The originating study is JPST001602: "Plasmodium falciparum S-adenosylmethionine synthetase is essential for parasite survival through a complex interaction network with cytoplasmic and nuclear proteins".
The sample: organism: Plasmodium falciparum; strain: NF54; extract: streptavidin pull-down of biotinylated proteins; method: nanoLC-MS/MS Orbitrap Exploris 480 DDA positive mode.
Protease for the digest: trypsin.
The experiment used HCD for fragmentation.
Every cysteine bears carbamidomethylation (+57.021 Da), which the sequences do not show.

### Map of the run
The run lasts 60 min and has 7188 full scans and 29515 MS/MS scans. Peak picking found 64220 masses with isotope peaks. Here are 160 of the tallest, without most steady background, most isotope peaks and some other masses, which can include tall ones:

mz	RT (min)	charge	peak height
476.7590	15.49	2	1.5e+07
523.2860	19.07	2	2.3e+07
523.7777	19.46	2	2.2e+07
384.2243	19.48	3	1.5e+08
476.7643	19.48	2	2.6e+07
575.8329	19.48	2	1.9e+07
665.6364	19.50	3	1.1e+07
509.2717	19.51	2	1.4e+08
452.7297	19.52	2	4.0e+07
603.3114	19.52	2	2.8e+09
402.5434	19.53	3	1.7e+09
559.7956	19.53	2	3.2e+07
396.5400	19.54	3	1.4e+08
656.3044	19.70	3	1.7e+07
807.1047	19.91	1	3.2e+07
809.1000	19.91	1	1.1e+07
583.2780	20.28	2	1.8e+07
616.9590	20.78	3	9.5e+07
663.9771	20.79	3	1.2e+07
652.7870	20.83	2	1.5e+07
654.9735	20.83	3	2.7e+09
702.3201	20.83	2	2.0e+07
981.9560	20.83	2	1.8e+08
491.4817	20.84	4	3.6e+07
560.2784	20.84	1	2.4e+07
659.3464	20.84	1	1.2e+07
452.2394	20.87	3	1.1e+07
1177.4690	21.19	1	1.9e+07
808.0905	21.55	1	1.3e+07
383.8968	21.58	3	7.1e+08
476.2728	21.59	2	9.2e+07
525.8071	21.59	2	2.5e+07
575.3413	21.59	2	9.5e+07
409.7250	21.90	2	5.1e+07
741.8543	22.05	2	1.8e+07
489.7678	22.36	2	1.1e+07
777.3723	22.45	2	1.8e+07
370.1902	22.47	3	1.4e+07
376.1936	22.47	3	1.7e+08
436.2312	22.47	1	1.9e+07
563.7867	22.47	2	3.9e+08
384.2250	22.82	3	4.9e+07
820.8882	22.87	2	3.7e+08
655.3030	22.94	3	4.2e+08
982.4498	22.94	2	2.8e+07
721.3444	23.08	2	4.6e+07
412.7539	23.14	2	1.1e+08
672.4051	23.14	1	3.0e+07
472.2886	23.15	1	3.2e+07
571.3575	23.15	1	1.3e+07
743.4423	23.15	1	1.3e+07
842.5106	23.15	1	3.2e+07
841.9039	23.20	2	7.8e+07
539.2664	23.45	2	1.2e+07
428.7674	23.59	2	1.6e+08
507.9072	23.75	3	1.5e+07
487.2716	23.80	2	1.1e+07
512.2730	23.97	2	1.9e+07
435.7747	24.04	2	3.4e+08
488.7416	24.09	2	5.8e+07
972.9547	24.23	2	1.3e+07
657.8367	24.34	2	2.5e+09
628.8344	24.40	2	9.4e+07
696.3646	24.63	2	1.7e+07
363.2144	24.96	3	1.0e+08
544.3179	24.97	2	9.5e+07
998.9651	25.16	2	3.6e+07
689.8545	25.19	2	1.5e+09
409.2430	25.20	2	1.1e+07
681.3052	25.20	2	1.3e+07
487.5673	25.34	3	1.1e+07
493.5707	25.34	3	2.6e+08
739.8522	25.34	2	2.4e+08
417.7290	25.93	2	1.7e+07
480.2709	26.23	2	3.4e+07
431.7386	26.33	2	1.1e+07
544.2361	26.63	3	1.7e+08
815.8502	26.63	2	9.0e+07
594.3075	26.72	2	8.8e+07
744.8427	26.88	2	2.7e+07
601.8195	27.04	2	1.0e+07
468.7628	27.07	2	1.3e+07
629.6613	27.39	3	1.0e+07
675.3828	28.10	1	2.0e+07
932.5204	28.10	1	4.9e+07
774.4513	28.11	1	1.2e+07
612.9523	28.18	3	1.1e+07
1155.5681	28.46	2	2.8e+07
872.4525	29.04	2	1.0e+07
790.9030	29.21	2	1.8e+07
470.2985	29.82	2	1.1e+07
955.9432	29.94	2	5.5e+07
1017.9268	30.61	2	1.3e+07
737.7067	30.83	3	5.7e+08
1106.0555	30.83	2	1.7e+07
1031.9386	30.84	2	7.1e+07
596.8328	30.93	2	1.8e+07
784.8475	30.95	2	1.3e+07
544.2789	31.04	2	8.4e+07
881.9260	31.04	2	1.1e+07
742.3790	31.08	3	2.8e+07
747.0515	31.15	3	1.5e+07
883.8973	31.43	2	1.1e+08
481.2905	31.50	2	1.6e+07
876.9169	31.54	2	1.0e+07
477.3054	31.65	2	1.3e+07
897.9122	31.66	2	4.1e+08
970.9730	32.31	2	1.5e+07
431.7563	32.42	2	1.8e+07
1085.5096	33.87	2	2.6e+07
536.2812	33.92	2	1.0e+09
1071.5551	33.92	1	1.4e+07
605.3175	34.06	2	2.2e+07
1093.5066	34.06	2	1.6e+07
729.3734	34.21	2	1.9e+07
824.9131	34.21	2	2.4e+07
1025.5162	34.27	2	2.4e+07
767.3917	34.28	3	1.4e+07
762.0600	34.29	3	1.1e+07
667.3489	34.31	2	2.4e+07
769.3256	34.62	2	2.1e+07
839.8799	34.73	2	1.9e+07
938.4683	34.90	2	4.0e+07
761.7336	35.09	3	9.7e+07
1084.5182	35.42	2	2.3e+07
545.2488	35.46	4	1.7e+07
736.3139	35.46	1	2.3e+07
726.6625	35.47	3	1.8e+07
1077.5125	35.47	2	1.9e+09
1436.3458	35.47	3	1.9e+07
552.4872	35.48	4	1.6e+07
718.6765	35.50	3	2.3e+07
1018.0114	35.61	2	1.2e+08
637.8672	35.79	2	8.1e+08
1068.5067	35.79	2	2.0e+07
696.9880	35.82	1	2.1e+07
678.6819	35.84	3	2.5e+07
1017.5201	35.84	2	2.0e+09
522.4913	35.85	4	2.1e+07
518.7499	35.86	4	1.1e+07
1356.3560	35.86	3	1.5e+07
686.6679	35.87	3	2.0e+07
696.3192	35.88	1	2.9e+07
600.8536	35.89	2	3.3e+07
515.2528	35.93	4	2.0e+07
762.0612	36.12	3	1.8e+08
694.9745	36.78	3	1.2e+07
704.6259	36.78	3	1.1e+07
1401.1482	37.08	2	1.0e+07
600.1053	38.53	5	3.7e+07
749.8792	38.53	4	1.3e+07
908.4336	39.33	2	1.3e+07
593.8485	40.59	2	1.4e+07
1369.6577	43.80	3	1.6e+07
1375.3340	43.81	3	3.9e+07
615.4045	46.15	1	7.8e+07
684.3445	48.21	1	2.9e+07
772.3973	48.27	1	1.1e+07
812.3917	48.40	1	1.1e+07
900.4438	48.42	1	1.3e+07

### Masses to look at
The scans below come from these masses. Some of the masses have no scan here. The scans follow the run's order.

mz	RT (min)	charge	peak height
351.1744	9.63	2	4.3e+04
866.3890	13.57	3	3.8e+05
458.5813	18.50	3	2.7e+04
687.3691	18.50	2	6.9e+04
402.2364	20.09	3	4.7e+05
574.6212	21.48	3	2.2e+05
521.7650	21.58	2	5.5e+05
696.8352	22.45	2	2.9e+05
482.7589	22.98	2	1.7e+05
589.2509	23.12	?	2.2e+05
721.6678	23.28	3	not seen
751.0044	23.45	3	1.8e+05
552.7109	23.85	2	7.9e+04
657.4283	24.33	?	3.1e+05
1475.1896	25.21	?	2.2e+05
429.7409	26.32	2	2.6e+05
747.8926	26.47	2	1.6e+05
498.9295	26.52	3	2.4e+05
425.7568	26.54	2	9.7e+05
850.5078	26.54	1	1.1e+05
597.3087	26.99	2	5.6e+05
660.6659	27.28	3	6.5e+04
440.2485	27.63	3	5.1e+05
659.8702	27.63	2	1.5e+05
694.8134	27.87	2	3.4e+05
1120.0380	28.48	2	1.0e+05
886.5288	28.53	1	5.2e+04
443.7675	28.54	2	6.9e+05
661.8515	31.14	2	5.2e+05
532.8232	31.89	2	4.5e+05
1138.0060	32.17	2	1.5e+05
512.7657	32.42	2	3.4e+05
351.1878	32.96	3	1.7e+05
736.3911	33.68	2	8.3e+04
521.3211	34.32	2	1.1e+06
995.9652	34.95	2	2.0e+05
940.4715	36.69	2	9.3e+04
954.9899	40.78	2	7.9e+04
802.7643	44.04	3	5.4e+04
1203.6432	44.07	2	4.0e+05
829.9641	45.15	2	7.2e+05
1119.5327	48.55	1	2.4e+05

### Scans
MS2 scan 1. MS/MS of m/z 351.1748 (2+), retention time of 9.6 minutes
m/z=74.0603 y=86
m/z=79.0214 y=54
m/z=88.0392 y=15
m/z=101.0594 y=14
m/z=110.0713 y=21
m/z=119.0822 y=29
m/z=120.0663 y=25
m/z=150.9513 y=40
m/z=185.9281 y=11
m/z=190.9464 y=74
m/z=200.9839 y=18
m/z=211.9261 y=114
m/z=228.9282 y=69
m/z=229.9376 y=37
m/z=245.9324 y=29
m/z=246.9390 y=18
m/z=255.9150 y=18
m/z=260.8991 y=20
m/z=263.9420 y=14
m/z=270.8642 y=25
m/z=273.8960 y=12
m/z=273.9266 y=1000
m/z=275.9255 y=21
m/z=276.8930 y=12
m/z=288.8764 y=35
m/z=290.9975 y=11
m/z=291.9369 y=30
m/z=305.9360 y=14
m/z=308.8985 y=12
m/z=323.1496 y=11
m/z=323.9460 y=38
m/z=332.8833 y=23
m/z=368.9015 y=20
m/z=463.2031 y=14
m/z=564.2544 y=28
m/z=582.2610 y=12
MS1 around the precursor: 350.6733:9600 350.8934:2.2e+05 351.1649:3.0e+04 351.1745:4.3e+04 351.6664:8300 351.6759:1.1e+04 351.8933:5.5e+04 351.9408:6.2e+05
Matches: no reliable match

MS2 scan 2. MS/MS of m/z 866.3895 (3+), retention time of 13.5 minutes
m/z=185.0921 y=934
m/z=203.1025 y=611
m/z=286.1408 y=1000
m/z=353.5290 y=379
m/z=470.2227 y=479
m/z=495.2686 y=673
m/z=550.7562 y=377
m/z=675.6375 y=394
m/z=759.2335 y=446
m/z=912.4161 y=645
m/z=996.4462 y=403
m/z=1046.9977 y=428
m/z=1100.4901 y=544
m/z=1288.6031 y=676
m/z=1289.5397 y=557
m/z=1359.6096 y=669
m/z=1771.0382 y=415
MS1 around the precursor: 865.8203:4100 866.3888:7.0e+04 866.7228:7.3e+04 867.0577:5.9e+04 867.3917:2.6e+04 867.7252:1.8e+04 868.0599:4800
Matches:
1. TTTTTTTTNDAEASTSTSSENPNHK - 0.60
Peak labels: y4 (495.27); y8 (912.42); y10 (1100.49); y10(2+) (550.76); y13 (1359.61); b2 (203.10); y9-NH3 (996.45); b2-H2O (185.09); b3-H2O (286.14)

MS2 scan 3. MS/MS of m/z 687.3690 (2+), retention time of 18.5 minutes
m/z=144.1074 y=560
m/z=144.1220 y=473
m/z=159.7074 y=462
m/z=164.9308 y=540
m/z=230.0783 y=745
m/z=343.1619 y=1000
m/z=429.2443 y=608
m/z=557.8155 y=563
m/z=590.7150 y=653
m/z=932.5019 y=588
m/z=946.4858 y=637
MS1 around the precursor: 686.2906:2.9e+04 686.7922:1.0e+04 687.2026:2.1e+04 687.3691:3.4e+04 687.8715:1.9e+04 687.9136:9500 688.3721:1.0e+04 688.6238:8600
Matches:
1. NDIVVKDEVTNK - 0.90
Peak labels: y8 (932.50); b2 (230.08); b3 (343.16)

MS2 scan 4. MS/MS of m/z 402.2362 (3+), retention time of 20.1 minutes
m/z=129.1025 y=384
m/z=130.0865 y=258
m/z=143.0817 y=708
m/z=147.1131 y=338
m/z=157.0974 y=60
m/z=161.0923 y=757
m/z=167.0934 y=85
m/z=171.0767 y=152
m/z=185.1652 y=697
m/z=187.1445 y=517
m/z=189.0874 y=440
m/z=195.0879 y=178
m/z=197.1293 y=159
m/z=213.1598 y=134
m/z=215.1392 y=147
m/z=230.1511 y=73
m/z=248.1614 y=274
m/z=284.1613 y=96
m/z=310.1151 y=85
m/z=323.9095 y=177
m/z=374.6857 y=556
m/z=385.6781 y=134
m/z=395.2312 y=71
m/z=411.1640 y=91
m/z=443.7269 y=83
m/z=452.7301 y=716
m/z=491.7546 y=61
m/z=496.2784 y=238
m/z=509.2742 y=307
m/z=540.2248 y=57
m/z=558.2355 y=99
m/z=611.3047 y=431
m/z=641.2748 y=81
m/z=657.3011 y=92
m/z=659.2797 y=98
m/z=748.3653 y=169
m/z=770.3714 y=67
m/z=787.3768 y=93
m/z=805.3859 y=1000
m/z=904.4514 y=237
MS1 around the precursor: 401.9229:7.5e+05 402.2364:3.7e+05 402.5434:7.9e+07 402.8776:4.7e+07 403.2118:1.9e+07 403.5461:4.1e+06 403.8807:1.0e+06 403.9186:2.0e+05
Matches: no reliable match
A peptide near this m/z would explain some peaks: STLVGHDTFTK/3 at m/z 402.54, with y1 (147.11); b2 (189.09); y2 (248.16); y3 (395.23); y4 (496.28); y5 (611.30); y6 (748.37); y7 (805.39); y8 (904.45)

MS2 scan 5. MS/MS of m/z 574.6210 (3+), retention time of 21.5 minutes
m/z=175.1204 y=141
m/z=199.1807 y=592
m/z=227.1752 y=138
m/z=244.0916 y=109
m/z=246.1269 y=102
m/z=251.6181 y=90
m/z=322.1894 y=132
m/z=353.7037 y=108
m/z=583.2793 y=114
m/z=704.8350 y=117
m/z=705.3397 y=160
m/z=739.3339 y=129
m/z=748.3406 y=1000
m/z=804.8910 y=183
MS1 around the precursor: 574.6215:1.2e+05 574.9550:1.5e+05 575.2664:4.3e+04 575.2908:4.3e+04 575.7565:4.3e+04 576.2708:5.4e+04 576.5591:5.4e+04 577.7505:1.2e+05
Matches:
1. LISNESEQDRVEFR - 0.99
Peak labels: y1 (175.12); y2 (322.19); y5(2+) (353.70); y9(2+) (583.28); y11(2+) (704.84); y12(2+) (748.34); y13(2+) (804.89); b2 (227.18); y12-H2O(2+) (739.33); a2 (199.18); NE internal (244.09); y11(2+) M+1 (705.34)

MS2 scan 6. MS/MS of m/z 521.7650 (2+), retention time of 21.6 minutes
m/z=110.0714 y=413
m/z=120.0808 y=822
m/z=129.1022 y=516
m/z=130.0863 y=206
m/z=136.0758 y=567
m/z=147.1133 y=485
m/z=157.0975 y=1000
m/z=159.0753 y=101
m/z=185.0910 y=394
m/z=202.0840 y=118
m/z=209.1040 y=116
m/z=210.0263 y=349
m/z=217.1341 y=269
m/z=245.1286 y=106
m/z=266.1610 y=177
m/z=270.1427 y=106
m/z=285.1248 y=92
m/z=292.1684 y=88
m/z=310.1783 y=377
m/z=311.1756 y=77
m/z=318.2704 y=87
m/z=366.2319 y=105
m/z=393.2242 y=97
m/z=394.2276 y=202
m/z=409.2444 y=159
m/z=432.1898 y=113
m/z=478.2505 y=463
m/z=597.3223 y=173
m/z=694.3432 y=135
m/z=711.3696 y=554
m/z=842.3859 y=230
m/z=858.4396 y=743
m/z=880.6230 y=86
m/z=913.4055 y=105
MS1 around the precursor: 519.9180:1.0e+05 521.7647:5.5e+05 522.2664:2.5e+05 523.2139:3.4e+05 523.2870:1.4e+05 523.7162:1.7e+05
Matches:
1. SPFNSTVYK - 0.99
Peak labels: y1 (147.11); y2 (310.18); y3 (409.24); y5 (597.32); y6 (711.37); y7 (858.44); y8(2+) (478.25); b2 (185.09); y1-H2O (129.10); y1-NH3 (130.09); y2-H2O (292.17); y6-NH3 (694.34); a2 (157.10); NS internal (202.08); PF-CO internal (217.13); PF internal (245.13); imm F (120.08); imm Y (136.08)

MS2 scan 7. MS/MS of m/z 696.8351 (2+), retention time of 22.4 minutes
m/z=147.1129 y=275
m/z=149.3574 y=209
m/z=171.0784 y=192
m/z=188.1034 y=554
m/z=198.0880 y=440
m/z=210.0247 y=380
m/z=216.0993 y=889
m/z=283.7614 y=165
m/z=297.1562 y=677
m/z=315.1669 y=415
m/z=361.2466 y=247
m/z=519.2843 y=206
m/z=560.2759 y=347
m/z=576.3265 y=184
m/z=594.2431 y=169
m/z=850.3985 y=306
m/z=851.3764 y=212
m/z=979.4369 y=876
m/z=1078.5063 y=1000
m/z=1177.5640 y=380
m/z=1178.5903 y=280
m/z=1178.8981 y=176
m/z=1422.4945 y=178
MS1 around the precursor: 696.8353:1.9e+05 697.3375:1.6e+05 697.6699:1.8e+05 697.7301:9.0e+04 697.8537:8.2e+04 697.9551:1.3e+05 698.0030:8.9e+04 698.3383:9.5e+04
Matches:
1. NTVVENCGLGMAK - 0.99
Peak labels: y1 (147.11); y6 (576.33); y8 (850.40); y9 (979.44); y10 (1078.51); y11 (1177.56); b2 (216.10); b3 (315.17); b2-H2O (198.09); b3-H2O (297.16); a2 (188.10)

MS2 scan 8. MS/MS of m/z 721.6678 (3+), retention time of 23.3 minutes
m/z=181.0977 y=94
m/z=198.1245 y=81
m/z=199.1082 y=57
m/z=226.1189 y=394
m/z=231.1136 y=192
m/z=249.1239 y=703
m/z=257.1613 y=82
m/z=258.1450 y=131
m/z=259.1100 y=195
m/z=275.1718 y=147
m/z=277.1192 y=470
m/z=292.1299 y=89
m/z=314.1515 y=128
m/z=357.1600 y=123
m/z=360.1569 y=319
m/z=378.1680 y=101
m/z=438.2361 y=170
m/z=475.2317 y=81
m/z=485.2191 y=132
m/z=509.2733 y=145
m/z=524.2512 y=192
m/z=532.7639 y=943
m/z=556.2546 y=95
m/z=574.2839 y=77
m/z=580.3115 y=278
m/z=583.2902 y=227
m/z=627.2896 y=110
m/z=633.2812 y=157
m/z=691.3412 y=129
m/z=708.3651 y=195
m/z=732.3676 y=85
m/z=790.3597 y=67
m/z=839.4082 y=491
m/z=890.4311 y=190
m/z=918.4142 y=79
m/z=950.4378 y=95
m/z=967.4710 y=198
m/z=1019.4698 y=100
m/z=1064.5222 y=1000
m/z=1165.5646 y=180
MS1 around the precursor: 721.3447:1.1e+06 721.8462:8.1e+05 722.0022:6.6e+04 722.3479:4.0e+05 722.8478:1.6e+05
Matches: no peptide assigned
A peptide near this m/z would explain some peaks: EFTPQMQAAYQK/2 at m/z 721.35, with y2 (275.17); b2 (277.12); b3 (378.17); y3 (438.24); y4 (509.27); y5 (580.31); y6 (708.37); y7 (839.41); y8 (967.47); y9 (1064.52); y10 (1165.56)

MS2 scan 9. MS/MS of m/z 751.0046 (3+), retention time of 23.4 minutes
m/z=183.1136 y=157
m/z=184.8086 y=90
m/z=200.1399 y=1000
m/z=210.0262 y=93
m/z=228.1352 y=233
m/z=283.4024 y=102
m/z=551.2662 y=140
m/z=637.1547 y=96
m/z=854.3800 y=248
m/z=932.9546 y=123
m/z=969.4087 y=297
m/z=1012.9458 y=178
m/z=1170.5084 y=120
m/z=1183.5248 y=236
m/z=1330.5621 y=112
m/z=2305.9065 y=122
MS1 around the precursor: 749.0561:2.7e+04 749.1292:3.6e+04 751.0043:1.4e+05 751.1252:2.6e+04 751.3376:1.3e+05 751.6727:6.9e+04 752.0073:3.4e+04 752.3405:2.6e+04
Matches:
1. NIESGKYEFDVDSSETDSTK - 0.90
Peak labels: y5 (551.27); y8 (854.38); y9 (969.41); y12 (1330.56); b2 (228.14); b10 (1183.52); a2 (200.14)

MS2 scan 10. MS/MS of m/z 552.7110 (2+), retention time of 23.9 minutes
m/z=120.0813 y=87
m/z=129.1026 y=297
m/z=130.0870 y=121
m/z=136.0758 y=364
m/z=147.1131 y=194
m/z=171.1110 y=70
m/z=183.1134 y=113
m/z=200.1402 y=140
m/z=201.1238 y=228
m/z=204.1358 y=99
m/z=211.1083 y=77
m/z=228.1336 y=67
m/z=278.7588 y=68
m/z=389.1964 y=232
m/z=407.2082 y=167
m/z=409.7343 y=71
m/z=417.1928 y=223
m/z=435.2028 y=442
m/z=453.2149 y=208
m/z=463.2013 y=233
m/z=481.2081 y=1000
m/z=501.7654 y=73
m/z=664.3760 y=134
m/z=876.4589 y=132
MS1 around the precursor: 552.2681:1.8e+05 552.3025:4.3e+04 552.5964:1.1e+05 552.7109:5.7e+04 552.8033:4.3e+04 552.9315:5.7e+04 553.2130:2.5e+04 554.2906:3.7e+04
Matches: no confident match

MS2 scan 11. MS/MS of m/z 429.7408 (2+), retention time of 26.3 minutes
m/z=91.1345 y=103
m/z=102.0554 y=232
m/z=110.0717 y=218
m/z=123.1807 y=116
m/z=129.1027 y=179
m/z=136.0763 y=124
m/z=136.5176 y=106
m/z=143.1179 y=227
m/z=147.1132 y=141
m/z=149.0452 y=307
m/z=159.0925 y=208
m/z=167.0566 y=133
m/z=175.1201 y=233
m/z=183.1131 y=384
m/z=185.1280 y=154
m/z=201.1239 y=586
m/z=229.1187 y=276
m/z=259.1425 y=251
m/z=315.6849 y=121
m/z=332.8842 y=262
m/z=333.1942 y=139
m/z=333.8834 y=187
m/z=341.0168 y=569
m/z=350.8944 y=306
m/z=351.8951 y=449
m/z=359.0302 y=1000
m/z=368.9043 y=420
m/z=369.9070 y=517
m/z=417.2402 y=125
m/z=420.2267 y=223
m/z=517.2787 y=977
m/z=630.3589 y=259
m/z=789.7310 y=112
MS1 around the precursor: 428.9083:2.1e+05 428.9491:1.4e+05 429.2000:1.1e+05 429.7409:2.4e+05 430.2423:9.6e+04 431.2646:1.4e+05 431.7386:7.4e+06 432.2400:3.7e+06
Matches:
1. EVLPSWK - 0.85
Peak labels: y1 (147.11); y2 (333.19); y3 (420.23); y4 (517.28); y4(2+) (259.14); y5 (630.36); y5(2+) (315.68); b2 (229.12); y1-H2O (129.10); a1 (102.06); a2 (201.12); imm W (159.09)

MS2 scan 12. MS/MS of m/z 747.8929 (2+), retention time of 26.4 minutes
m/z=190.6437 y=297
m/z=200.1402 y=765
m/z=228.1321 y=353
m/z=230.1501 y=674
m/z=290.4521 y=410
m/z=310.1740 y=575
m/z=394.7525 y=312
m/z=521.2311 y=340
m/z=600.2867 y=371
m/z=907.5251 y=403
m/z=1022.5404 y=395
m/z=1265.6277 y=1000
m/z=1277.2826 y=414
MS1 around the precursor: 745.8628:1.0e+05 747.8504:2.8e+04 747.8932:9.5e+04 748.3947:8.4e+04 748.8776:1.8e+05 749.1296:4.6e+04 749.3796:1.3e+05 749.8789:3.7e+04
Matches:
1. TKDQDLEIELYK - 0.90
Peak labels: y2 (310.17); y8 (1022.54); y10 (1265.63); b2 (230.15)

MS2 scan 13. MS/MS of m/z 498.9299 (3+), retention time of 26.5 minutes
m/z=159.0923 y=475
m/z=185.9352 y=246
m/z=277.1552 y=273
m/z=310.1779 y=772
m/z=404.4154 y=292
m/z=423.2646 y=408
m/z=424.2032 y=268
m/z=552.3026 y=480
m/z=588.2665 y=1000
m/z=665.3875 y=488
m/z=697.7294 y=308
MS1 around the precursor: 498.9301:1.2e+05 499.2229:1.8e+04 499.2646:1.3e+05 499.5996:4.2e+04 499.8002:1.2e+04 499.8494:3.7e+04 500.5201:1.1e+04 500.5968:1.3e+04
Matches:
1. TKDQDLEIELYK - 0.90
Peak labels: y2 (310.18); y3 (423.26); y4 (552.30); y5 (665.39); b5 (588.27); LY internal (277.16)

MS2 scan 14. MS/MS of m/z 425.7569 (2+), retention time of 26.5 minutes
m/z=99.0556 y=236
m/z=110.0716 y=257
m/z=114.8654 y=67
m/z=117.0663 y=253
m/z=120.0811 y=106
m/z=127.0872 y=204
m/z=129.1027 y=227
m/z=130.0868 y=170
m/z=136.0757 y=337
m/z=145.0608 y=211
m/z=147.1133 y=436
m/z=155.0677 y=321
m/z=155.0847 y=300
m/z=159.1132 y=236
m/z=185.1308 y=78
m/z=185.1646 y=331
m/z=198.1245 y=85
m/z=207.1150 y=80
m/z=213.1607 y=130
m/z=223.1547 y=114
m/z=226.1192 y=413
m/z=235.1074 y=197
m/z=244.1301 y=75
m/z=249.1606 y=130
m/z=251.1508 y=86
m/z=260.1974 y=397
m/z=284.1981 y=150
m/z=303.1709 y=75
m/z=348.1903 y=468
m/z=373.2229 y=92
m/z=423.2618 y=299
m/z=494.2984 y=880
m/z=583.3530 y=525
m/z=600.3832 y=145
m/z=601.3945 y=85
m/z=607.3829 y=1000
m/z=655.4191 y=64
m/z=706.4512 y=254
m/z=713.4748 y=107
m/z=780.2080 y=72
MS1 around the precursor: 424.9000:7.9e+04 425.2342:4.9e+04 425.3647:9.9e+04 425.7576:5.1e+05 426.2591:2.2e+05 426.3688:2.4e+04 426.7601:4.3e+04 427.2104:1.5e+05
Matches:
1. GSVIAYIK - 0.99
Peak labels: y1 (147.11); y2 (260.20); y3 (423.26); y4 (494.30); y5 (607.38); y6 (706.45); b2 (145.06); b3 (244.13); y1-H2O (129.10); y1-NH3 (130.09); b3-H2O (226.12); a2 (117.07); IA internal (185.13); VI-CO internal (185.16); AY-CO internal (207.12); VI internal (213.16); AY internal (235.11); VIA internal (284.20); IAY internal (348.19); imm Y (136.08)

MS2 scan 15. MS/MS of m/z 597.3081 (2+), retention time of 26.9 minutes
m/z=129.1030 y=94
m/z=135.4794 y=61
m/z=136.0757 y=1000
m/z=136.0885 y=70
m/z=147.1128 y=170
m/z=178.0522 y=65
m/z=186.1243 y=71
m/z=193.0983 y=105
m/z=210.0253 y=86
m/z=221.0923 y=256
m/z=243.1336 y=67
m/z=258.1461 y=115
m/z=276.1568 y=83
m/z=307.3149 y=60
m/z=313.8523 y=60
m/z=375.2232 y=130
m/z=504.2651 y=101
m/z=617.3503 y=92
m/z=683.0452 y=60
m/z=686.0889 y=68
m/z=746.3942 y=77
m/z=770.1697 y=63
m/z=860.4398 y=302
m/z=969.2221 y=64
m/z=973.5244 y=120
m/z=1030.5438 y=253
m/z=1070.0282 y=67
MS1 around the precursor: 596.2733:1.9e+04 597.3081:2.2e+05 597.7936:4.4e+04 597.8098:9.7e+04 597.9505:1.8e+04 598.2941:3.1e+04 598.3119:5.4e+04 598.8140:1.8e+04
Matches:
1. YGLNELEVEK - 0.99
Peak labels: y1 (147.11); y2 (276.16); y3 (375.22); y4 (504.27); y5 (617.35); y6 (746.39); y7 (860.44); y8 (973.52); y9 (1030.54); b2 (221.09); y1-H2O (129.10); y2-H2O (258.15); a2 (193.10); EL internal (243.13); imm Y (136.08)

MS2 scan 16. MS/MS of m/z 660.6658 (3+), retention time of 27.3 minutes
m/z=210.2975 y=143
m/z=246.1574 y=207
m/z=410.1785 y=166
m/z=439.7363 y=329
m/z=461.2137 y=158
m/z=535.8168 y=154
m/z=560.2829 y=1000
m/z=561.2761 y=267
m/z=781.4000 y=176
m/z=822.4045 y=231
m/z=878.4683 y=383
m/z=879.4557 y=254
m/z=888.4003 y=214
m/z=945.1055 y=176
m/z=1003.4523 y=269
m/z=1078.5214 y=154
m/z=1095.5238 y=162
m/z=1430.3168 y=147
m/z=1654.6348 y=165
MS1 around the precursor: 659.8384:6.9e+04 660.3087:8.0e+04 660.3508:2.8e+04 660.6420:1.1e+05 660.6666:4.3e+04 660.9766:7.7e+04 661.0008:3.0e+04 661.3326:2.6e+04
Matches:
1. TNCKPSLSDVPYAEISAK - 0.60
Peak labels: y7 (781.40); y8 (878.47); y8(2+) (439.74); b9 (1003.45)

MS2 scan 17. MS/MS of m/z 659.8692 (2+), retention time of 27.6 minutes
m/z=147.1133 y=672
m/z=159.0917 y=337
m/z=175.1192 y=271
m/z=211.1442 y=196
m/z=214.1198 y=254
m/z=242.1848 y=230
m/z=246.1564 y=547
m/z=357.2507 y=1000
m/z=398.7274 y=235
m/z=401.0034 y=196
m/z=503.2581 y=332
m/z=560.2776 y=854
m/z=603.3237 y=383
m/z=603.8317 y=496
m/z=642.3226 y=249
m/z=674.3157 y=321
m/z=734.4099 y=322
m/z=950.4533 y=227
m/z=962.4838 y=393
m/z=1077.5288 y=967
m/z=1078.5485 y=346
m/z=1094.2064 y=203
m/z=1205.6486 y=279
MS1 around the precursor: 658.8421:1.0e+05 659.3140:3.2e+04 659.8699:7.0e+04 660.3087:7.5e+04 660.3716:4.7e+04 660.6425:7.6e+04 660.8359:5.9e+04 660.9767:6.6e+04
Matches:
1. IKDDLDYVPLK - 0.99
Peak labels: y1 (147.11); y3 (357.25); y6 (734.41); y10 (1205.65); y10(2+) (603.32); b2 (242.18); b8 (962.48); PL internal (211.14)

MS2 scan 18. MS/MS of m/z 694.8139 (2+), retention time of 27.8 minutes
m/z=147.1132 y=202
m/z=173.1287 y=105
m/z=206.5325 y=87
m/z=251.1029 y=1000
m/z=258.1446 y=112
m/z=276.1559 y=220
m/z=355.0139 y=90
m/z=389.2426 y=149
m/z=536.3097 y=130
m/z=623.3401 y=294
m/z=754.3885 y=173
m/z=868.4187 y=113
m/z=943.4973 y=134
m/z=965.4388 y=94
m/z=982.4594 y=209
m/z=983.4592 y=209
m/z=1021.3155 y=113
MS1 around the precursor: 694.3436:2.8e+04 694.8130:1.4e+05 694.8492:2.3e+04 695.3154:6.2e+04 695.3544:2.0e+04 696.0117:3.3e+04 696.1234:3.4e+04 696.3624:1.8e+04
Matches:
1. DYQNNMSFLEK - 0.99
Peak labels: y1 (147.11); y2 (276.16); y3 (389.24); y4 (536.31); y5 (623.34); y6 (754.39); y7 (868.42); y8 (982.46); y2-H2O (258.14); y8-NH3 (965.44); a2 (251.10); y8 M+1 (983.46)

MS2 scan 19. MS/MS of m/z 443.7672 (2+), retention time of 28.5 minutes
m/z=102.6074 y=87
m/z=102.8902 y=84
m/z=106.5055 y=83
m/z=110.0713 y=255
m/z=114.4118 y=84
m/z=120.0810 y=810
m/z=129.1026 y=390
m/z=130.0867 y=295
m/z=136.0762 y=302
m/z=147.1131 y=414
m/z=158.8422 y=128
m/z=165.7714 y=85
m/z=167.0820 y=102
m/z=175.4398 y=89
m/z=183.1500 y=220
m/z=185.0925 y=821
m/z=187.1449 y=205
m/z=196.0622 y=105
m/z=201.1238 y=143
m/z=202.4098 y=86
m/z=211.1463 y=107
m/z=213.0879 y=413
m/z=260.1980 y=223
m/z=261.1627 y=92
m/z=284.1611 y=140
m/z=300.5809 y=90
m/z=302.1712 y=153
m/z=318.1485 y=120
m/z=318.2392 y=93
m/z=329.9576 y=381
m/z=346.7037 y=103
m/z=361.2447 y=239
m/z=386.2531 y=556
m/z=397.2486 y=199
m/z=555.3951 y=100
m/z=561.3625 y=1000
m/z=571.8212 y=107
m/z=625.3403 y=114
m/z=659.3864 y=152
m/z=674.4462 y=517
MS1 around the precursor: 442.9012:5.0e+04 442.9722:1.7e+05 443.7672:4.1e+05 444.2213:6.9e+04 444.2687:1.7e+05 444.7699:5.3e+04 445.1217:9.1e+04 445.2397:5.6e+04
Matches:
1. DPISLTIK - 0.99
Peak labels: y1 (147.11); y2 (260.20); y3 (361.24); y5 (561.36); y6 (674.45); y7(2+) (386.25); b2 (213.09); y1-H2O (129.10); y1-NH3 (130.09); a2 (185.09); PI-CO internal (183.15); IS internal (201.12); PI internal (211.15); SLT-H2O internal (284.16); SLT internal (302.17)

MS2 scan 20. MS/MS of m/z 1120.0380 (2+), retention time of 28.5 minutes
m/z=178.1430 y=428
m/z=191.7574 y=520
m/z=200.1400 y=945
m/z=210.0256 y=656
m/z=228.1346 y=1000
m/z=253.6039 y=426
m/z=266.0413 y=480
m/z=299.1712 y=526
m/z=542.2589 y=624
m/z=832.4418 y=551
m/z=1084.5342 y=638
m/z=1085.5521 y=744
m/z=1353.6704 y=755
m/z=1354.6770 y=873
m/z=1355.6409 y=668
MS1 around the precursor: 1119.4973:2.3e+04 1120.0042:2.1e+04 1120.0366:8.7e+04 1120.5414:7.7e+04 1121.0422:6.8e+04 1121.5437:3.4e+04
Matches:
1. NLANEENTPTAPHLIENQYA - 0.90
Peak labels: y9 (1084.53); y12 (1353.67); b2 (228.13); b3 (299.17); b5 (542.26); a2 (200.14); y12 M+1 (1354.68)

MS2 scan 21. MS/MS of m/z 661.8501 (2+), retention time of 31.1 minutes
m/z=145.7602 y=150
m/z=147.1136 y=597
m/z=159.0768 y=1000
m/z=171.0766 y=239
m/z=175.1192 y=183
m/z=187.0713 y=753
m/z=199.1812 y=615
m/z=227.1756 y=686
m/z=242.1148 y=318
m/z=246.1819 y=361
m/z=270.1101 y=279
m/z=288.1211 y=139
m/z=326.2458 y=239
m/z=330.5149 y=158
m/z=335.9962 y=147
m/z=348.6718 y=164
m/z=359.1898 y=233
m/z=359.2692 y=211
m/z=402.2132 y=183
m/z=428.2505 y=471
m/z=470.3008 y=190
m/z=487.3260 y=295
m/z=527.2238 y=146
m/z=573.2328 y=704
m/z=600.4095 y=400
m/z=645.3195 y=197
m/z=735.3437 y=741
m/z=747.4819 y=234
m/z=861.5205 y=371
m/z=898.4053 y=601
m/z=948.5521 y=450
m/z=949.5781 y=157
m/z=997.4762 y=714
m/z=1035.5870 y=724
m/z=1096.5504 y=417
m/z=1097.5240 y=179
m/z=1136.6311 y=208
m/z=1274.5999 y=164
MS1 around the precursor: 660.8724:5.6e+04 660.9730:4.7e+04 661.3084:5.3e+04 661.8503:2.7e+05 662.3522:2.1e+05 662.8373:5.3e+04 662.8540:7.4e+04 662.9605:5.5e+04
Matches:
1. DATSSNFIQIVK - 0.99
Peak labels: y1 (147.11); y2 (246.18); y3 (359.27); y4 (487.33); y5 (600.41); y6 (747.48); y7 (861.52); y8 (948.55); y9 (1035.59); y10 (1136.63); b2 (187.07); b3 (288.12); y4-NH3 (470.30); b3-H2O (270.11); a2 (159.08)

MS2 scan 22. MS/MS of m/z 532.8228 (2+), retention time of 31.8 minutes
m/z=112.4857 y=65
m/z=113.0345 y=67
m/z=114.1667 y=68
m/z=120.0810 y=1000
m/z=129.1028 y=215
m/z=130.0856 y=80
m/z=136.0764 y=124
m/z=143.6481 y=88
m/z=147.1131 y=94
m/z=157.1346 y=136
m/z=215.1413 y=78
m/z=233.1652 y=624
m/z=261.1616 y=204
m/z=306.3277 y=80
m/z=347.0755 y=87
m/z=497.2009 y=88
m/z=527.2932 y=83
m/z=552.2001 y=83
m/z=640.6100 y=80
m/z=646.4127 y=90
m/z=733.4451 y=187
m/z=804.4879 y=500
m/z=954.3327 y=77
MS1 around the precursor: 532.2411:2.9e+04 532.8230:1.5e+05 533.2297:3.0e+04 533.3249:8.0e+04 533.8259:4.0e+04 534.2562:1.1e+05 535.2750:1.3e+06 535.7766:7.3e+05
Matches: no peptide assigned

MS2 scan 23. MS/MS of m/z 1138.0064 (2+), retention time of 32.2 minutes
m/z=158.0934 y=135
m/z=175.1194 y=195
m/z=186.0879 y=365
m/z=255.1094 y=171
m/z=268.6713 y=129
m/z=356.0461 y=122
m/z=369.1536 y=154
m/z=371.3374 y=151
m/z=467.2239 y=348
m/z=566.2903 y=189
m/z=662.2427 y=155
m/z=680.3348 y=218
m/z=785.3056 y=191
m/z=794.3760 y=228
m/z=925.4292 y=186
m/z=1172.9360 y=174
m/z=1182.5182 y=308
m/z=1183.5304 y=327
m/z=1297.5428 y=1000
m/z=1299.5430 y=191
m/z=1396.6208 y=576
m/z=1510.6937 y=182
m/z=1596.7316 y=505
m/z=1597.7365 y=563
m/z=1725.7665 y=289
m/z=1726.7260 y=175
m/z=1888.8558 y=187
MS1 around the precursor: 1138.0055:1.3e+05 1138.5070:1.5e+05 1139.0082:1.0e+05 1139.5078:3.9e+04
Matches:
1. NASNYESLVDQEMNNVYER - 0.99
Peak labels: y1 (175.12); y3 (467.22); y4 (566.29); y5 (680.33); y6 (794.38); y7 (925.43); y9 (1182.52); y10 (1297.54); y11 (1396.62); y13 (1596.73); y14 (1725.77); y15 (1888.86); b2 (186.09); b3-H2O (255.11); b4-H2O (369.15); b6-NH3 (662.24); a2 (158.09); y9 M+1 (1183.53); y13 M+1 (1597.74)

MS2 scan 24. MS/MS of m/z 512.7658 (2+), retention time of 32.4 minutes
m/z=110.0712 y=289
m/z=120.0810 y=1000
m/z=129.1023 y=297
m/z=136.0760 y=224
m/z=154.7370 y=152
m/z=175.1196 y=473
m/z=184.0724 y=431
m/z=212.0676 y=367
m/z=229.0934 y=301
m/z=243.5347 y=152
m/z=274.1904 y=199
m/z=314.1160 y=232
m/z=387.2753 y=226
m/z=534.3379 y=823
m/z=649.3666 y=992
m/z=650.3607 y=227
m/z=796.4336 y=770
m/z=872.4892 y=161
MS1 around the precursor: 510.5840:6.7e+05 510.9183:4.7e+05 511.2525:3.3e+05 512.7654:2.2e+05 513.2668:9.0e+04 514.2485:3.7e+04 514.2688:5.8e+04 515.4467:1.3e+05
Matches:
1. NNFDFLVR - 0.99
Peak labels: y1 (175.12); y2 (274.19); y3 (387.28); y4 (534.34); y5 (649.37); y6 (796.43); b2 (229.09); b2-NH3 (212.07); imm F (120.08)

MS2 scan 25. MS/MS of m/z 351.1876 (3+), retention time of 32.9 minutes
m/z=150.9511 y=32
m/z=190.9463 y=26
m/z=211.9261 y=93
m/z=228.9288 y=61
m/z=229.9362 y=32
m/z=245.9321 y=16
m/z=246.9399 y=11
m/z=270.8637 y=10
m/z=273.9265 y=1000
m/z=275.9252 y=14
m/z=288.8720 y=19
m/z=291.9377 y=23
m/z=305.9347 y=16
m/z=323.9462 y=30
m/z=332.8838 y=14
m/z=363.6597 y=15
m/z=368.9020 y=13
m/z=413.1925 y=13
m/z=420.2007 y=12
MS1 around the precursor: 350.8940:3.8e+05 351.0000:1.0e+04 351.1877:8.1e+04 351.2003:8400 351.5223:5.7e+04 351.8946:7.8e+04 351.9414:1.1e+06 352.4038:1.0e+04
Matches: unassigned

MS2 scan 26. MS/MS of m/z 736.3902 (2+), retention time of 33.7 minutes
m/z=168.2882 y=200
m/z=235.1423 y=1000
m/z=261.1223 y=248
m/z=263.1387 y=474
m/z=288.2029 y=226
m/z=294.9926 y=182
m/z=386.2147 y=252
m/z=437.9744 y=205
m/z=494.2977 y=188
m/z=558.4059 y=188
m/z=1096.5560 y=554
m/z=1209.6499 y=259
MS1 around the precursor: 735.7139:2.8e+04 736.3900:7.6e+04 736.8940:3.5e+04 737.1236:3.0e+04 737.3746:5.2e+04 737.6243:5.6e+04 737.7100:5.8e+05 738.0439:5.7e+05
Matches:
1. YVITDDTGLFISK - 0.90
Peak labels: y4 (494.30); y10 (1096.56); y11 (1209.65); b2 (263.14); a2 (235.14)

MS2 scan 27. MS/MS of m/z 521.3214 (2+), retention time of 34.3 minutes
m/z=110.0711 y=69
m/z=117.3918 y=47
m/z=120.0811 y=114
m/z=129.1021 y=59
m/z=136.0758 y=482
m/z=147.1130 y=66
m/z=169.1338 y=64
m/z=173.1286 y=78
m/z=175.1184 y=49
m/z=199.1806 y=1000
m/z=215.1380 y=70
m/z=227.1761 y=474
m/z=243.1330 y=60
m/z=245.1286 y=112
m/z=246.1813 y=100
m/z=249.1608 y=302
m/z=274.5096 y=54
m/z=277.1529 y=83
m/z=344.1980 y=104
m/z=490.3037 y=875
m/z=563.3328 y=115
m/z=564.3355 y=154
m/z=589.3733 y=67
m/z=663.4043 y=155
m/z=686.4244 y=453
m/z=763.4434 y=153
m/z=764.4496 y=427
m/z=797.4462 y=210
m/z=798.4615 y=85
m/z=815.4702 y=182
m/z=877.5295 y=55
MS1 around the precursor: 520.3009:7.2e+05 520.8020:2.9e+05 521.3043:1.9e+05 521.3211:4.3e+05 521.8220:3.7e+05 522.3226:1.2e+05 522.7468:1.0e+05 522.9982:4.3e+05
Matches:
1. LLEPVPFVK - 0.99
Peak labels: y1 (147.11); y2 (246.18); y4 (490.30); y5 (589.37); y6 (686.42); y7 (815.47); b2 (227.18); y1-H2O (129.10); b8-H2O (877.53); a2 (199.18); LE-CO internal (215.14); LE internal (243.13); PF internal (245.13); VPF internal (344.20); imm F (120.08)

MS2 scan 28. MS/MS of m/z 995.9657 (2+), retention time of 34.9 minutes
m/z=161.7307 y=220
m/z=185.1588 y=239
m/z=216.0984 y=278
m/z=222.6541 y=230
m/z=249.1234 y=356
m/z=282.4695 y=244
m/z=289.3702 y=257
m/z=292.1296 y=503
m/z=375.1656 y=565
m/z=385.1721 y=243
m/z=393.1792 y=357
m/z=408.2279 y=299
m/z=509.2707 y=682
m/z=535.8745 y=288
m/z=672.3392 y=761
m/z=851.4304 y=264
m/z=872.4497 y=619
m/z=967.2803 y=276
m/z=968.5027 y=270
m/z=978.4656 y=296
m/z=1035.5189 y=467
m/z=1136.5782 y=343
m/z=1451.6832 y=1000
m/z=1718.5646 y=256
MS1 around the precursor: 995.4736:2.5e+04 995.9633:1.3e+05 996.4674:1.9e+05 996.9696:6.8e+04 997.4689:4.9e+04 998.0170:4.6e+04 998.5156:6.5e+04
Matches:
1. SGFTFSNNTYSIYTNFK - 0.99
Peak labels: y3 (408.23); y4 (509.27); y5 (672.34); y7 (872.45); y8 (1035.52); y9 (1136.58); y12 (1451.68); b3 (292.13); b4 (393.18); b4-H2O (375.17); NT internal (216.10); FT internal (249.12)

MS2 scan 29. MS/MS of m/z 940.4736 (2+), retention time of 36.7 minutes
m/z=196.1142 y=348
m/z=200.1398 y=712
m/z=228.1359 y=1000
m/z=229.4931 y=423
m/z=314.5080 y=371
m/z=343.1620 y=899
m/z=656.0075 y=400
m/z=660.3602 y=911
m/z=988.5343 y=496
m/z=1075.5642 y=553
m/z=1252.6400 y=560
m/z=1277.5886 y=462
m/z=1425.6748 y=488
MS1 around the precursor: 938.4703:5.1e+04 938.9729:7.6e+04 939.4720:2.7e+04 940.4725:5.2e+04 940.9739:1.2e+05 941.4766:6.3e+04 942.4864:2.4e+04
Matches:
1. NLDLFDSSGLSAPSDLTK - 0.90
Peak labels: y6 (660.36); y10 (988.53); y11 (1075.56); b2 (228.14); b3 (343.16); a2 (200.14)

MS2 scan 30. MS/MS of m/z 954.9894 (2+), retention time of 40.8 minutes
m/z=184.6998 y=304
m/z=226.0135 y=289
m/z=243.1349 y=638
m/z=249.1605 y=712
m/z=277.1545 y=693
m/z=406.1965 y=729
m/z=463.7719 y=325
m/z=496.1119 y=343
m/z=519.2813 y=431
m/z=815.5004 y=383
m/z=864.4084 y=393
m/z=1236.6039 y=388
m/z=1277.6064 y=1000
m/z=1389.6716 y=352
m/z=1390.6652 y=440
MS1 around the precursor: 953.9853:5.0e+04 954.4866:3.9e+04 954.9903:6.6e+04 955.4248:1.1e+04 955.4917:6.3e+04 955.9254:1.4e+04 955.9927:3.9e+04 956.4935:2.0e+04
Matches:
1. YLELIGNLESEMELQK - 0.90
Peak labels: y7 (864.41); y11 (1277.61); b2 (277.15); b3 (406.20); b4 (519.28); a2 (249.16); LE internal (243.13)

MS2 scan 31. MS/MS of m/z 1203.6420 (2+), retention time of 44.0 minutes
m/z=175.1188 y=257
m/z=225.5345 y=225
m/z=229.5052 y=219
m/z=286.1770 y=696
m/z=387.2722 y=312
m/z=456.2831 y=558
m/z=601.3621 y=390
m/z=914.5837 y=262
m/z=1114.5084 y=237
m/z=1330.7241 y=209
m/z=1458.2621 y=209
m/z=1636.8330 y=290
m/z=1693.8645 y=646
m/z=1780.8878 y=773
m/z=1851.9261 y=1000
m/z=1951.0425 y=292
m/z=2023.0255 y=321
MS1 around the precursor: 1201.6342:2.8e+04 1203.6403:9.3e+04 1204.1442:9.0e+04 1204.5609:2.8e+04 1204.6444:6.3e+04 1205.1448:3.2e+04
Matches:
1. TALVAVASGSEDVEYITVVDVLR - 0.90
Peak labels: y1 (175.12); y3 (387.27); y5 (601.36); y8 (914.58); y14 (1636.83); y15 (1693.86); y16 (1780.89); y17 (1851.93); b3 (286.18); b5 (456.28)

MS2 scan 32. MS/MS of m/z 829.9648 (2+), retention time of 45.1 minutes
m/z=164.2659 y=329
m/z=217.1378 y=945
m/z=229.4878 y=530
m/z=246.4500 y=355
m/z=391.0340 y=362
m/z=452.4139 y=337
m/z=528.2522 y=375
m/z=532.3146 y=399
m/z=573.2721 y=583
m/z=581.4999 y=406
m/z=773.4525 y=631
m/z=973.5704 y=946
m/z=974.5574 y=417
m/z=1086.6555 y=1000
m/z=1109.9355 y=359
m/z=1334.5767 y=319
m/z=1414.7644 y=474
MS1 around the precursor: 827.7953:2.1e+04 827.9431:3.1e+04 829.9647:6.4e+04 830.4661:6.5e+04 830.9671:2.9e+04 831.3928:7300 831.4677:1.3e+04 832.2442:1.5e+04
Matches:
1. MIDNVISLIQGTLNK - 0.90
Peak labels: y5 (532.31); y7 (773.45); y9 (973.57); y10 (1086.66); b5 (573.27); a2 (217.14)

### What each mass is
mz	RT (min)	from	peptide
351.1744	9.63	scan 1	unknown
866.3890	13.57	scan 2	TTTTTTTTNDAEASTSTSSENPNHK (uncertain)
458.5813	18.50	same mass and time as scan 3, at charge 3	NDIVVKDEVTNK
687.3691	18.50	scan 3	NDIVVKDEVTNK
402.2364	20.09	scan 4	unknown
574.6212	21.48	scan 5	LISNESEQDRVEFR
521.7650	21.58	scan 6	SPFNSTVYK
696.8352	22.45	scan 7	NTVVENCGLGMAK
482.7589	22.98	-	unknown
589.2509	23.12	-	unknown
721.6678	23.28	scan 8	unknown
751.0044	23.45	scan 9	NIESGKYEFDVDSSETDSTK
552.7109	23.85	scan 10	unknown
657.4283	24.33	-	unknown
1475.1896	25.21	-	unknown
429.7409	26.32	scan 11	EVLPSWK
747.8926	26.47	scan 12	TKDQDLEIELYK
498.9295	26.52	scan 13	TKDQDLEIELYK
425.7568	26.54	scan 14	GSVIAYIK
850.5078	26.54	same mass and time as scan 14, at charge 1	GSVIAYIK
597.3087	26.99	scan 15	YGLNELEVEK
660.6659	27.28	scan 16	TNCKPSLSDVPYAEISAK (uncertain)
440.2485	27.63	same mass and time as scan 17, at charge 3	IKDDLDYVPLK
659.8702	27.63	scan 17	IKDDLDYVPLK
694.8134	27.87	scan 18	DYQNNMSFLEK
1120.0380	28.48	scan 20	NLANEENTPTAPHLIENQYA
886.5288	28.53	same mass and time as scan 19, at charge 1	DPISLTIK
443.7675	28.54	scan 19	DPISLTIK
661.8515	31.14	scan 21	DATSSNFIQIVK
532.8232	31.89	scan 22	unknown
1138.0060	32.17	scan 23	NASNYESLVDQEMNNVYER
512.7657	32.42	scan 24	NNFDFLVR
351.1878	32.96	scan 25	unknown
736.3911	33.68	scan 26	YVITDDTGLFISK
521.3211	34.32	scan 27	LLEPVPFVK
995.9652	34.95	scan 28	SGFTFSNNTYSIYTNFK
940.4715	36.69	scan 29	NLDLFDSSGLSAPSDLTK
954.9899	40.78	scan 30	YLELIGNLESEMELQK
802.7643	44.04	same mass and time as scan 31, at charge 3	TALVAVASGSEDVEYITVVDVLR
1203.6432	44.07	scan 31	TALVAVASGSEDVEYITVVDVLR
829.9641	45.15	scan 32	MIDNVISLIQGTLNK
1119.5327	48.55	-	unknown